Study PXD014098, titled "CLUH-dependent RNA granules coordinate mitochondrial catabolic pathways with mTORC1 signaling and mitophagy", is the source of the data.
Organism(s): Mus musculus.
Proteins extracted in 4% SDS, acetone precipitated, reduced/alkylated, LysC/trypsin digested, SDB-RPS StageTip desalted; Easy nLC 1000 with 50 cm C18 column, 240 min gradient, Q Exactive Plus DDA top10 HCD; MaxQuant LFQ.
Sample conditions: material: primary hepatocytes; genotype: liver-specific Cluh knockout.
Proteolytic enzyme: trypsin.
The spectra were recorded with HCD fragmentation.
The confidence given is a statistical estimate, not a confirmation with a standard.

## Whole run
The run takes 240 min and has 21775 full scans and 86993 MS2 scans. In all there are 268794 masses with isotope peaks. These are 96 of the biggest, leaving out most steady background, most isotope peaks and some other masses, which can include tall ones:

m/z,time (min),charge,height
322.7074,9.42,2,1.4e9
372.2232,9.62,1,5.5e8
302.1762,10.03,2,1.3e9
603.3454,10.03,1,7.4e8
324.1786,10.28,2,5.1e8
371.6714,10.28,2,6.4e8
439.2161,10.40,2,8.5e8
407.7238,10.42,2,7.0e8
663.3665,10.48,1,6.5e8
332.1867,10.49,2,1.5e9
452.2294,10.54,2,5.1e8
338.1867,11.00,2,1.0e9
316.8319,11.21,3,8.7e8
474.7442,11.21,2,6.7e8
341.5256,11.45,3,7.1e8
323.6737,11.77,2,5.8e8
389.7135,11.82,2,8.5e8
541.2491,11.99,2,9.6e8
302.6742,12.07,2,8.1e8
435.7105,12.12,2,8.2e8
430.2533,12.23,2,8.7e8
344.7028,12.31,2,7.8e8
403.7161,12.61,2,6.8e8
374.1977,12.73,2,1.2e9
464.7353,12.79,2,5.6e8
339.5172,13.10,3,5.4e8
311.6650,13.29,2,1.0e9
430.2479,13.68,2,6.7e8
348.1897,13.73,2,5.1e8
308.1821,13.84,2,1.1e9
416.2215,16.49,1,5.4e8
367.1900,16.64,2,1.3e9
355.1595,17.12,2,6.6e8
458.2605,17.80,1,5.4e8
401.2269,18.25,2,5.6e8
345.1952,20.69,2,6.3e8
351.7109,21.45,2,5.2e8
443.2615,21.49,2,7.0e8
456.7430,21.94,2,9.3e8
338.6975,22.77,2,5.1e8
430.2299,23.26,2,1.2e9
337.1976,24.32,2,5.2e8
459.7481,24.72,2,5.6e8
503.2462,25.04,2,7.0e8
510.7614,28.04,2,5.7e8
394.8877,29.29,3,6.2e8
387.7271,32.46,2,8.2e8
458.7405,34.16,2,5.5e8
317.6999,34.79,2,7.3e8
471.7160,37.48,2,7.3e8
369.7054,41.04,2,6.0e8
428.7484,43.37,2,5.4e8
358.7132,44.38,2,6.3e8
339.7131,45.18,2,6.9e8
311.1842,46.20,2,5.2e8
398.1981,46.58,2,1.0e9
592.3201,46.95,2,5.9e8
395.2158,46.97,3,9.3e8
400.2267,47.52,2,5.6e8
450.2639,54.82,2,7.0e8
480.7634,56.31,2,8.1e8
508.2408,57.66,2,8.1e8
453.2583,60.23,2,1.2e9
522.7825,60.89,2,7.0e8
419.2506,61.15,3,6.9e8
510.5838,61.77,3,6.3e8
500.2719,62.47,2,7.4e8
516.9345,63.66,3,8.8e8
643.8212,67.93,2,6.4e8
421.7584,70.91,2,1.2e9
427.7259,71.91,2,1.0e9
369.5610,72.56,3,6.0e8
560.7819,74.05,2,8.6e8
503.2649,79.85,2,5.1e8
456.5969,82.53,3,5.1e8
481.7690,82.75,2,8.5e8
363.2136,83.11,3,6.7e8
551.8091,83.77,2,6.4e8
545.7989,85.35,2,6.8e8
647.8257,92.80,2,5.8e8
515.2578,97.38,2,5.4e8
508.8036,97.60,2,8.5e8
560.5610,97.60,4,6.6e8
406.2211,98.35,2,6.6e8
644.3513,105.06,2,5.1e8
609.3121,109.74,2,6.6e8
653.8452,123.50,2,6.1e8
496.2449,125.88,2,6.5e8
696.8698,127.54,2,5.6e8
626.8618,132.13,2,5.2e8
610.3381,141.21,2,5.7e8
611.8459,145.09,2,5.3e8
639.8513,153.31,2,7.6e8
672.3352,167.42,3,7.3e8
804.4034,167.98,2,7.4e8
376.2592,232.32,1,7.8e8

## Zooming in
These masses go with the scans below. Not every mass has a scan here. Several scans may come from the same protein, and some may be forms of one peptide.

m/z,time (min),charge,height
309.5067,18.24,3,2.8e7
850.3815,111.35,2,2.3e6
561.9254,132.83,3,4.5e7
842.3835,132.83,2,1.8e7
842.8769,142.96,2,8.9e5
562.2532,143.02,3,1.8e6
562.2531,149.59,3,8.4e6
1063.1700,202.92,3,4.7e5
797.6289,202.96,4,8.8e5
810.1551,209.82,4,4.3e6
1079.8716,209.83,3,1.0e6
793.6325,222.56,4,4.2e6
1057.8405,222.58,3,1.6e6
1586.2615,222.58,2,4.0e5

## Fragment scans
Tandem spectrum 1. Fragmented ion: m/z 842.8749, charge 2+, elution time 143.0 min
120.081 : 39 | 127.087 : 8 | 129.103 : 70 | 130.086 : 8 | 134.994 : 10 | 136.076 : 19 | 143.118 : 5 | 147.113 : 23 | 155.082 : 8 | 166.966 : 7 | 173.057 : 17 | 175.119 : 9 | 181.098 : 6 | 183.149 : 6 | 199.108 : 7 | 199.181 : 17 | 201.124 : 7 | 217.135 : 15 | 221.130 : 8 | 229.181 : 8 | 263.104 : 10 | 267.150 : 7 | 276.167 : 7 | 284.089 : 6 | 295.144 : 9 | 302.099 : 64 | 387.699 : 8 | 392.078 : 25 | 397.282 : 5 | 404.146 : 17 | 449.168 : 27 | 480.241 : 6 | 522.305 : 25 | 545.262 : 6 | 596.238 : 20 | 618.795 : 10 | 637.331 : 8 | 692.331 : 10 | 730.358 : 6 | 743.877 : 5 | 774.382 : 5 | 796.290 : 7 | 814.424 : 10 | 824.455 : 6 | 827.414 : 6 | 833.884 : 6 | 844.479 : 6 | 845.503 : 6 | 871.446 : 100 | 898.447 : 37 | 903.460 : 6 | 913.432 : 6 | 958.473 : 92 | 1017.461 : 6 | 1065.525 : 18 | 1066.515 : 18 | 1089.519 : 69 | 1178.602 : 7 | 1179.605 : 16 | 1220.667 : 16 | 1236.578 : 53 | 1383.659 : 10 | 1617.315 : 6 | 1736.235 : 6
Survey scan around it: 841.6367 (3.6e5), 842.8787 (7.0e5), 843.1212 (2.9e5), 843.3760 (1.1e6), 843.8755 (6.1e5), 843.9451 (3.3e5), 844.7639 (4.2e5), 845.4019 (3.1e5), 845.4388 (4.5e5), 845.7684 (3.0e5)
Ion assignments:
- y1 +R, 175.119
- y2 +T, 276.167
- y4 +FV, 522.305
- y5 +D, 637.331
- y6 +H, 774.382
- y7 +P, 871.446
- y8 +S, 958.473
- y9 +M, 1089.519
- y9++, 545.262
- y10 +F, 1236.578
- y10++, 618.795
- y11 +F, 1383.659
- y11++, 692.331
- b2 +N(+0.98)G, 173.057
- b3 +E, 302.099
- b4 +F, 449.168
- b5 +F, 596.238
- b3-H2O, 284.089
- b7-H2O, 796.290
- int(VT), 201.124
- int(DF), 263.104
- int(FF-CO), 267.150
- int(FF), 295.144
- imm F, 120.081
Putative peptide: N(+0.98)GEFFMSPHDFVTR, secure, 98%
Protein: Electrogenic aspartate/glutamate antiporter SLC25A13, mitochondrial (Slc25a13, Q9QXX4)

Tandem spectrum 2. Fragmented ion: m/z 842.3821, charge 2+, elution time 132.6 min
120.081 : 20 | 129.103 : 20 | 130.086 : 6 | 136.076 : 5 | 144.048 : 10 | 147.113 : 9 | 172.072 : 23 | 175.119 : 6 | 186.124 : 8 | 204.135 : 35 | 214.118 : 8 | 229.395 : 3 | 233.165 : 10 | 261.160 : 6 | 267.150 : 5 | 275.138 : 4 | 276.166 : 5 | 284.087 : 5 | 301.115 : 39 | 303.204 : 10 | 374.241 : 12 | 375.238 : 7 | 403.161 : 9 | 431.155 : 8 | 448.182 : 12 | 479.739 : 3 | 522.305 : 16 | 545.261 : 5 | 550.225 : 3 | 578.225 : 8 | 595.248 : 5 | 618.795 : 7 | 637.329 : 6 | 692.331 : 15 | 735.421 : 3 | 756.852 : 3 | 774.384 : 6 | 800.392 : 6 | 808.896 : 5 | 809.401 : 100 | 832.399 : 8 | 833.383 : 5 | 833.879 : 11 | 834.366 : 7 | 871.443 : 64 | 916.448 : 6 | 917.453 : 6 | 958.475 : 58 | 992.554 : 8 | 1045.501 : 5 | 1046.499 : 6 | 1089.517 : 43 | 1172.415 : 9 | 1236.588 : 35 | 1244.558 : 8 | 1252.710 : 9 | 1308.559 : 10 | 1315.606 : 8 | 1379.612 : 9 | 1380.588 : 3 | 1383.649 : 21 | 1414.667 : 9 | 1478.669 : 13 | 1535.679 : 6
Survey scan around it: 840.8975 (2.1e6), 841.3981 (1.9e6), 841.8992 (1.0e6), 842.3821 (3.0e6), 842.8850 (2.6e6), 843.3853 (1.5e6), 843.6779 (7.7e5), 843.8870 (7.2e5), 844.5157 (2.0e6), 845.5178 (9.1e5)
Compared with scan 1, this peptide measures about 0.99 Da lighter. Shared peaks include scan 1's y7, y8, y9, y9++, y10, y10++, y11 and y11++. Moved by the same mass: scan 1's b2 to 172.072, b3 to 301.115, b4 to 448.182, b5 to 595.248.
Ion assignments:
- y1 +R, 175.119
- y2 +T, 276.166
- y3 +V, 375.238
- y4 +F, 522.305
- y5 +D, 637.329
- y6 +H, 774.384
- y7 +P, 871.443
- y8 +S, 958.475
- y8++, 479.739
- y9 +M, 1089.517
- y9++, 545.261
- y10 +F, 1236.588
- y10++, 618.795
- y11 +F, 1383.649
- y11++, 692.331
- y12++ +E, 756.852
- b2 +NG, 172.072
- b3 +E, 301.115
- b4 +F, 448.182
- b5 +F, 595.248
- b3-NH3, 284.087
- b4-NH3, 431.155
- b5-NH3, 578.225
- precursor-H2O++, 833.383
- precursor-NH3++, 833.879
- imm F, 120.081
Putative peptide: NGEFFMSPHDFVTR, secure, 99%
Protein: Electrogenic aspartate/glutamate antiporter SLC25A13, mitochondrial (Slc25a13, Q9QXX4)

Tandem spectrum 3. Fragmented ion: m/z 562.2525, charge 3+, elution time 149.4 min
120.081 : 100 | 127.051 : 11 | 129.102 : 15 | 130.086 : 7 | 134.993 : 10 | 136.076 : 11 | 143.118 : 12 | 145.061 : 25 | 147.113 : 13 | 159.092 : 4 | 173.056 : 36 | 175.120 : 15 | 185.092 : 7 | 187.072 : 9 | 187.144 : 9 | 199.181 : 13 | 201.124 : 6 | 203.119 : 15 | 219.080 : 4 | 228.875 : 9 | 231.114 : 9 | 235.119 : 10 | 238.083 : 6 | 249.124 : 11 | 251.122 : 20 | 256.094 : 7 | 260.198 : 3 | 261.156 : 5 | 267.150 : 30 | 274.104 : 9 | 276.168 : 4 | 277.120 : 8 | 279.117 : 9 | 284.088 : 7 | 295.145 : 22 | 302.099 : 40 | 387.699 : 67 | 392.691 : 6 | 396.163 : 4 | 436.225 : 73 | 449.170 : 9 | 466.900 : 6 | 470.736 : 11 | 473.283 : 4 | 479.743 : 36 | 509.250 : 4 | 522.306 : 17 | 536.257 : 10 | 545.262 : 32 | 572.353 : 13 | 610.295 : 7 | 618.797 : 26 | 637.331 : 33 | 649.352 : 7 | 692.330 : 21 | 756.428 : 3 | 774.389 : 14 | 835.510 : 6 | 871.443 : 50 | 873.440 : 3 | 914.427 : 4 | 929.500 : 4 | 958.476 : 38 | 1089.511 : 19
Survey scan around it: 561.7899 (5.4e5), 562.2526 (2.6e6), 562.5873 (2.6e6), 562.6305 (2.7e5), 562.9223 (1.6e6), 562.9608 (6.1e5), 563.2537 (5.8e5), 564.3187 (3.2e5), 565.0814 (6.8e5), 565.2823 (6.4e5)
The same neutral mass as scan 1, at another charge, but 6 min later. The peaks in common include that scan's y5, y6, y7, y8, y9, y9++, y10++ and y11++.
Ion assignments:
- y1 +R, 175.120
- y2 +T, 276.168
- y4 +FV, 522.306
- y5 +D, 637.331
- y6 +H, 774.389
- y6++, 387.699
- y7 +P, 871.443
- y7++, 436.225
- y8 +S, 958.476
- y8++, 479.743
- y9 +M, 1089.511
- y9++, 545.262
- y10++ +F, 618.797
- y11++ +F, 692.330
- b2 +N(+0.98)G, 173.056
- b3 +E, 302.099
- b4 +F, 449.170
- y8-H2O++, 470.736
- y9-H2O++, 536.257
- b3-H2O, 284.088
- a2, 145.061
- a3, 274.104
- int(SP), 185.092
- int(GE), 187.072
- int(VT), 201.124
- int(MS), 219.080
- int(PH), 235.119
- int(EF-CO), 249.124
- int(FM-CO), 251.122
- int(FF-CO), 267.150
- int(EF), 277.120
- int(FM), 279.117
- int(FF), 295.145
- imm F, 120.081
Putative peptide: N(+0.98)GEFFMSPHDFVTR, secure, 98%
Protein: Electrogenic aspartate/glutamate antiporter SLC25A13, mitochondrial (Slc25a13, Q9QXX4)

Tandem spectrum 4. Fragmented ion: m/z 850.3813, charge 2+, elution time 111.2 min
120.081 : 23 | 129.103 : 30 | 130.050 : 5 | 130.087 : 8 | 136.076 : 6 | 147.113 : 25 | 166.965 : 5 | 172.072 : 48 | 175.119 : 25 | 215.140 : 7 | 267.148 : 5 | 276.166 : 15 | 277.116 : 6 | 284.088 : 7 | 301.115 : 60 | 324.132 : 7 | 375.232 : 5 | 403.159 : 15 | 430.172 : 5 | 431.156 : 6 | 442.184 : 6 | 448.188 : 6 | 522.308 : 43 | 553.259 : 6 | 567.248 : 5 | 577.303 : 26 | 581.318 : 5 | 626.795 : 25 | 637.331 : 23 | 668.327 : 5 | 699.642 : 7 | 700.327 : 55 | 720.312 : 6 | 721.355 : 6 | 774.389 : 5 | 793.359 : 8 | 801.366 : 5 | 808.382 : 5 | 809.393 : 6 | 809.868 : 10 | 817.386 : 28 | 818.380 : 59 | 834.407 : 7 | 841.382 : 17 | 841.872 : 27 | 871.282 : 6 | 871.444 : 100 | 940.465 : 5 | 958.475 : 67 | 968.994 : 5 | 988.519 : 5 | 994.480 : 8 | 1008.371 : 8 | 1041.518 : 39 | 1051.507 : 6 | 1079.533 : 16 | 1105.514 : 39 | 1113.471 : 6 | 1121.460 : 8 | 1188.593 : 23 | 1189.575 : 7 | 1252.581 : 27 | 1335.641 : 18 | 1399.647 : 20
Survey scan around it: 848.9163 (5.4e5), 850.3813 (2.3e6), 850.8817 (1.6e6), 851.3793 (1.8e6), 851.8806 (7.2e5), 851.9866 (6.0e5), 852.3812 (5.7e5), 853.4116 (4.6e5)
Relative to scan 2, the neutral mass is about 16.00 Da heavier. The peaks in common include scan 2's y1, y2, y3, y4, y5, y6, y7 and y8. Moved by the same mass, divided by the ion's charge: that scan's y9 to 1105.514, y9++ to 553.259, y10 to 1252.581, y10++ to 626.795, y11 to 1399.647.
Ion assignments:
- y1 +R, 175.119
- y2 +T, 276.166
- y3 +V, 375.232
- y4 +F, 522.308
- y5 +D, 637.331
- y6 +H, 774.389
- y7 +P, 871.444
- y8 +S, 958.475
- y9 +M(+15.99), 1105.514
- y9++, 553.259
- y10 +F, 1252.581
- y10++, 626.795
- y11 +F, 1399.647
- y11++, 700.327
- y13++ +GE, 793.359
- b2 +NG, 172.072
- b3 +E, 301.115
- b4 +F, 448.188
- y8-H2O, 940.465
- y9-CH4SO, 1041.518
- y11-CH4SO, 1335.641
- y11-CH4SO++, 668.327
- b3-NH3, 284.088
- b4-H2O, 430.172
- b4-NH3, 431.156
- precursor-CH4SO++, 818.380
- precursor-H2O++, 841.382
- precursor-NH3++, 841.872
- int(EF), 277.116
- imm F, 120.081
Putative peptide: NGEFFM(+15.99)SPHDFVTR, secure, 99%
Protein: Electrogenic aspartate/glutamate antiporter SLC25A13, mitochondrial (Slc25a13, Q9QXX4)

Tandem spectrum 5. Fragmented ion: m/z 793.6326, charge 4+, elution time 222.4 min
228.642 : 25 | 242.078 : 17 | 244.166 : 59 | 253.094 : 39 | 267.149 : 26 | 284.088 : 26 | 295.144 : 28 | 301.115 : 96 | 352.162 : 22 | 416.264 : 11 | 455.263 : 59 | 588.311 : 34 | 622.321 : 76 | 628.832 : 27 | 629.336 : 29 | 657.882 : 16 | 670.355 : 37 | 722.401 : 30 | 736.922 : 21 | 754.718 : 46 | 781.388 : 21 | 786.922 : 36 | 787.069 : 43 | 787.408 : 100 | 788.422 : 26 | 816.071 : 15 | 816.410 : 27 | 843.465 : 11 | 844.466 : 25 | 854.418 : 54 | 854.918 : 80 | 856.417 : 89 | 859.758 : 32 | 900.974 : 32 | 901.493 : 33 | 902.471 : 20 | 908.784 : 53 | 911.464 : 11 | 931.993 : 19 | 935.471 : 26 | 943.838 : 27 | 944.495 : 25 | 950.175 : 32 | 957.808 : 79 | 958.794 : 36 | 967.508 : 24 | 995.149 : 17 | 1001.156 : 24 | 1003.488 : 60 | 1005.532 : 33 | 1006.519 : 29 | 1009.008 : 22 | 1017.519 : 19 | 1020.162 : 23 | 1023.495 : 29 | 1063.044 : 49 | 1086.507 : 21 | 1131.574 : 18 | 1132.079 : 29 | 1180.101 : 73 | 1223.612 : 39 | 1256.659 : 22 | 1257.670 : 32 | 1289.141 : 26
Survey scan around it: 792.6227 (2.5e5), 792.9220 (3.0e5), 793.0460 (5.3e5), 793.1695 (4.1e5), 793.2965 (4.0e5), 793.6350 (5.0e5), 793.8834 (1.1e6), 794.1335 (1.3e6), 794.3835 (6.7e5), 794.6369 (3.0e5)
Relative to scan 2, the neutral mass is about 1487.75 Da heavier. The peaks in common include that scan's b3. Shifted by that mass, divided by the ion's charge: scan 2's y8++ to 1223.612 (y21++ here), y9++ to 1289.141 (y22++ here).
Ion assignments:
- y2 +PK, 244.166
- y4 +PN, 455.263
- y6 +SQ, 670.355
- y8 +GE, 856.417
- y9 +F, 1003.488
- y16++, 931.993
- y17++ +F, 1005.532
- y18++ +D, 1063.044
- y19++ +H, 1131.574
- y19+++, 754.718
- y20++ +P, 1180.101
- y20+++, 787.069
- y21++ +S, 1223.612
- y22++ +M, 1289.141
- y22+++, 859.758
- y23+++ +F, 908.784
- y24+++ +F, 957.808
- b3 +NGE, 301.115
- y7-H2O, 781.388
- b3-NH3, 284.088
- int(HD), 253.094
- int(FF-CO), 267.149
- int(FF), 295.144
- y20+++ 13C, 787.408
- y19++ 13C, 1132.079
Putative peptide: NGEFFMSPHDFVTRYLNIFGESQPNPK, secure, 99%
Protein: Electrogenic aspartate/glutamate antiporter SLC25A13, mitochondrial (Slc25a13, Q9QXX4)

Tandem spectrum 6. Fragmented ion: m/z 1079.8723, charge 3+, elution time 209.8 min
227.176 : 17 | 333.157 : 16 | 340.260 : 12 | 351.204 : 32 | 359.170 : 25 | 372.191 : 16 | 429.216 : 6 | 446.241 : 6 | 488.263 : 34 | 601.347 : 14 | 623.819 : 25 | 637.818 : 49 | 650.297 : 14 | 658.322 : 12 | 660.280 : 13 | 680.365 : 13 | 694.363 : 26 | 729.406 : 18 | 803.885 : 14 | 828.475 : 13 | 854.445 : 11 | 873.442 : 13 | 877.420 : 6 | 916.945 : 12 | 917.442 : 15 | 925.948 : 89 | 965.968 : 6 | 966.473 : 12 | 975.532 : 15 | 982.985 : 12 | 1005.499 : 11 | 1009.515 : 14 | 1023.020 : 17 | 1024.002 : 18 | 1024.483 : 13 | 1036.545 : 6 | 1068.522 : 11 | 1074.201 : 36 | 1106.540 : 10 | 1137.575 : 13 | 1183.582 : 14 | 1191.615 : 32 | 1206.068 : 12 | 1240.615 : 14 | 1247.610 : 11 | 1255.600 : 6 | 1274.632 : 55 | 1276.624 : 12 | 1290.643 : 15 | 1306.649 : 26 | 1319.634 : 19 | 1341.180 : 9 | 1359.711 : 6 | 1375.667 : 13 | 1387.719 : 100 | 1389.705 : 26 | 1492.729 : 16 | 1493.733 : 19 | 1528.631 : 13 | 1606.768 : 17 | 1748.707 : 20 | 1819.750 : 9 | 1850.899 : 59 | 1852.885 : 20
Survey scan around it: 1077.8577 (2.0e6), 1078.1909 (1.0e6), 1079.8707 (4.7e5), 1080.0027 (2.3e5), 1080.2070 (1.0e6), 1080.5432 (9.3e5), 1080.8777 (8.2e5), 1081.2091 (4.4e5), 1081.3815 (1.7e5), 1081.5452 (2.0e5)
Ion assignments:
- y3 +FGK, 351.204
- y4 +H, 488.263
- y5 +L, 601.347
- y6 +Q, 729.406
- y7 +V, 828.475
- y8 +F, 975.532
- y10 +SE, 1191.615
- y11 +D, 1306.649
- y12 +W, 1492.729
- y13 +N, 1606.768
- y13++, 803.885
- y14++ +F, 877.420
- y15 +P, 1850.899
- y15++, 925.948
- y19++, 1183.582
- y21++ +TI, 1290.643
- y22++ +T, 1341.180
- b3 +(-17.03)-QIF, 372.191
- b4 +G, 429.216
- b6 +QT, 658.322
- b9 +TIH, 1009.515
- b10 +Q, 1137.575
- b11 +H, 1274.632
- b11++, 637.818
- b12 +I, 1387.719
- b12++, 694.363
- b15++ +PFN, 873.442
- b16++ +W, 966.473
- b17++ +D, 1024.002
- b23++, 1375.667
- y15-H2O++, 916.945
- y15-NH3++, 917.442
- y18-NH3++, 1106.540
- b8-H2O, 854.445
- precursor-NH3+++, 1074.201
- int(FGQ), 333.157
- int(PFN), 359.170
- int(IFGQ), 446.241
- int(PFNWD), 660.280
- y12 13C, 1493.733
Putative peptide: (-17.03)-QIFGQTTIHQHIPFNWDSEFVQLHFGK, secure, 99%
Protein: Electrogenic aspartate/glutamate antiporter SLC25A13, mitochondrial (Slc25a13, Q9QXX4)
Likely co-fragmented peptide: LLLAGYDDFNC(+57.02)NIWDAMK, 2+, precursor 1080.00. Ions: b2 227.176, b3 340.260, y5 650.297, y12 1528.631, y14 1748.707, y15 1819.750

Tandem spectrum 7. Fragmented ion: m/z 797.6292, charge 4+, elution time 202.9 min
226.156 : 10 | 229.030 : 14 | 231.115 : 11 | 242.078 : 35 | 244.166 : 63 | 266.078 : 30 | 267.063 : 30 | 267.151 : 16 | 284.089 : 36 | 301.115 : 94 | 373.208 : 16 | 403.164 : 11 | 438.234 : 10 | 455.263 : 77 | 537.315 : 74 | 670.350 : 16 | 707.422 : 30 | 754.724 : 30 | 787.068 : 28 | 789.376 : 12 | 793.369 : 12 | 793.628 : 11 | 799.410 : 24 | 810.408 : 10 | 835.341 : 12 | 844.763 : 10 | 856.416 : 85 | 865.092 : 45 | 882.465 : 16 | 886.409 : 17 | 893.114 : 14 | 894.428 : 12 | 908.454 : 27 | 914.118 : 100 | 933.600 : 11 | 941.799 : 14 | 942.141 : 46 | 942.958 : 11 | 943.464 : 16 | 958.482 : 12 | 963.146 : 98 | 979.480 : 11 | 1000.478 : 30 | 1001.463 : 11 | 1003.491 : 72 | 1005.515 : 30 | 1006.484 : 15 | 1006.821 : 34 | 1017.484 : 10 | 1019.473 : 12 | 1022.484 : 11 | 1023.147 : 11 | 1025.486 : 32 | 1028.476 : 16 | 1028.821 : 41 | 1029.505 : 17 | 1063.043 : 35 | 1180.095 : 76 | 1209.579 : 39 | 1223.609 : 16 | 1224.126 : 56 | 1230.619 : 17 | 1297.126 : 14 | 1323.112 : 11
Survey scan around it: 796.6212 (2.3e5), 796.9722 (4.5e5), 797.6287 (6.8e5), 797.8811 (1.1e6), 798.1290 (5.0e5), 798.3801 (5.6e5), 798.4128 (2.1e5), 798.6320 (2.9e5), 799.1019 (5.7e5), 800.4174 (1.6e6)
Relative to scan 5, the neutral mass is about 15.99 Da heavier. The peaks in common include that scan's y8, y9, y17++, y18++, y19+++, y20++, y20+++ and y21++. Moved by the same mass, divided by the ion's charge: scan 5's y22++ to 1297.126, y22+++ to 865.092, y23+++ to 914.118, y24+++ to 963.146.
Ion assignments:
- y2 +PK, 244.166
- y4 +PN, 455.263
- y6 +SQ, 670.350
- y7 +E, 799.410
- y8 +G, 856.416
- y9 +F, 1003.491
- y11 +NI, 1230.619
- y15++, 882.465
- y17++ +FV, 1005.515
- y18++ +D, 1063.043
- y19+++ +H, 754.724
- y20++ +P, 1180.095
- y20+++, 787.068
- y21++ +S, 1223.609
- y22++ +M(+15.99), 1297.126
- y22+++, 865.092
- y23+++ +F, 914.118
- y24+++ +F, 963.146
- b3 +NGE, 301.115
- y2-H2O, 226.156
- y4-NH3, 438.234
- b3-NH3, 284.089
- precursor-NH3++++, 793.369
Putative peptide: NGEFFM(+15.99)SPHDFVTRYLNIFGESQPNPK, secure, 99%
Protein: Electrogenic aspartate/glutamate antiporter SLC25A13, mitochondrial (Slc25a13, Q9QXX4)

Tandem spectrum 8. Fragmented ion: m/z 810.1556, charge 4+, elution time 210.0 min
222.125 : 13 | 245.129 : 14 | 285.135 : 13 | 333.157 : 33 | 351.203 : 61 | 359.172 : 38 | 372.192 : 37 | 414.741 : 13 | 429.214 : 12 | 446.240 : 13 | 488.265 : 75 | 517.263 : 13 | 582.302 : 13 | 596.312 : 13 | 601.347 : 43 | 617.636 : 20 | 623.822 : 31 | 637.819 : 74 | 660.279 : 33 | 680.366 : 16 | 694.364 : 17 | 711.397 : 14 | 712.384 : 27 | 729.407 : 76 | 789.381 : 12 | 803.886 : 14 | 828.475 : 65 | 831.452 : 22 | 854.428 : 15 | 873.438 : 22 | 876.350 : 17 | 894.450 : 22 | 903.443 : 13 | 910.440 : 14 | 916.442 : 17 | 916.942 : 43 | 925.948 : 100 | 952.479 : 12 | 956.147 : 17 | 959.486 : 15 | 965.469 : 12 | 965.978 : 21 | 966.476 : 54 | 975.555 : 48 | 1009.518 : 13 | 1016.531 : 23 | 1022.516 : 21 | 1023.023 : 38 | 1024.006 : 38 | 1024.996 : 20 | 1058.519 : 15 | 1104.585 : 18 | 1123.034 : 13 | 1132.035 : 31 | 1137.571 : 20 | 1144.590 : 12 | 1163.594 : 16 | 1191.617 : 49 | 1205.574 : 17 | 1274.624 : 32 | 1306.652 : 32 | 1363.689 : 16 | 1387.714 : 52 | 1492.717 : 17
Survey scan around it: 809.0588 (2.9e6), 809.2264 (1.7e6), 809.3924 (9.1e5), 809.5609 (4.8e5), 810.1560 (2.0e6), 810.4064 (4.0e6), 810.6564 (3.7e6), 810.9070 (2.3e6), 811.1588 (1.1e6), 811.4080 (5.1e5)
Same neutral mass as scan 6, at another charge and at about the same time. Recurring here: scan 6's y6, y7, y8, y10, y11, y12, y13++ and y15++.
Ion assignments:
- y3 +FGK, 351.203
- y4 +H, 488.265
- y5 +L, 601.347
- y6 +Q, 729.407
- y7 +V, 828.475
- y7++, 414.741
- y8 +F, 975.555
- y9 +E, 1104.585
- y10 +S, 1191.617
- y10++, 596.312
- y11 +D, 1306.652
- y12 +W, 1492.717
- y13++ +N, 803.886
- y15++ +PF, 925.948
- y15+++, 617.636
- y19+++, 789.381
- y22+++ +TTI, 894.450
- y24+++ +GQ, 956.147
- b3 +(-17.03)-QIF, 372.192
- b4 +G, 429.214
- b9, 1009.518
- b10 +Q, 1137.571
- b11 +H, 1274.624
- b11++, 637.819
- b12 +I, 1387.714
- b12++, 694.364
- b15++ +PFN, 873.438
- b16++ +W, 966.476
- b17++ +D, 1024.006
- b19++ +SE, 1132.035
- b20++ +F, 1205.574
- y6-NH3, 712.384
- y15-H2O++, 916.942
- b18-H2O++, 1058.519
- b19-H2O++, 1123.034
- int(PF), 245.129
- int(HF), 285.135
- int(FGQ), 333.157
- int(PFN), 359.172
- int(IFGQ), 446.240
- int(PFNWD), 660.279
Putative peptide: (-17.03)-QIFGQTTIHQHIPFNWDSEFVQLHFGK, secure, 99%
Protein: Electrogenic aspartate/glutamate antiporter SLC25A13, mitochondrial (Slc25a13, Q9QXX4)

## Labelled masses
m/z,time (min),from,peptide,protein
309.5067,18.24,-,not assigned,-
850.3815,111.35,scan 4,NGEFFM(+15.99)SPHDFVTR,Slc25a13
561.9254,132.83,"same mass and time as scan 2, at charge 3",NGEFFMSPHDFVTR,Slc25a13
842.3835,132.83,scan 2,NGEFFMSPHDFVTR,Slc25a13
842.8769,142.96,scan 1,N(+0.98)GEFFMSPHDFVTR,Slc25a13
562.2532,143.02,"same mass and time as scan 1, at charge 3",N(+0.98)GEFFMSPHDFVTR,Slc25a13
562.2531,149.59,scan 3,N(+0.98)GEFFMSPHDFVTR,Slc25a13
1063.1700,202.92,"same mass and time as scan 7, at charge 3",NGEFFM(+15.99)SPHDFVTRYLNIFGESQPNPK,Slc25a13
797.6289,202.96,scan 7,NGEFFM(+15.99)SPHDFVTRYLNIFGESQPNPK,Slc25a13
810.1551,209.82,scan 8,(-17.03)-QIFGQTTIHQHIPFNWDSEFVQLHFGK,Slc25a13
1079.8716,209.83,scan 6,(-17.03)-QIFGQTTIHQHIPFNWDSEFVQLHFGK,Slc25a13
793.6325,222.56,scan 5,NGEFFMSPHDFVTRYLNIFGESQPNPK,Slc25a13
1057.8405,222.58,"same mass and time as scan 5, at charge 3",NGEFFMSPHDFVTRYLNIFGESQPNPK,Slc25a13
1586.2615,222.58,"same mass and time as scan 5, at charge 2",NGEFFMSPHDFVTRYLNIFGESQPNPK,Slc25a13

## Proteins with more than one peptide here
- Scans 1, 2, 3, 4, 5, 6, 7 and 8: 3 peptides of Electrogenic aspartate/glutamate antiporter SLC25A13, mitochondrial (Slc25a13, Q9QXX4). These scans cover residues 30-56 and 114-140 of its 676 residues.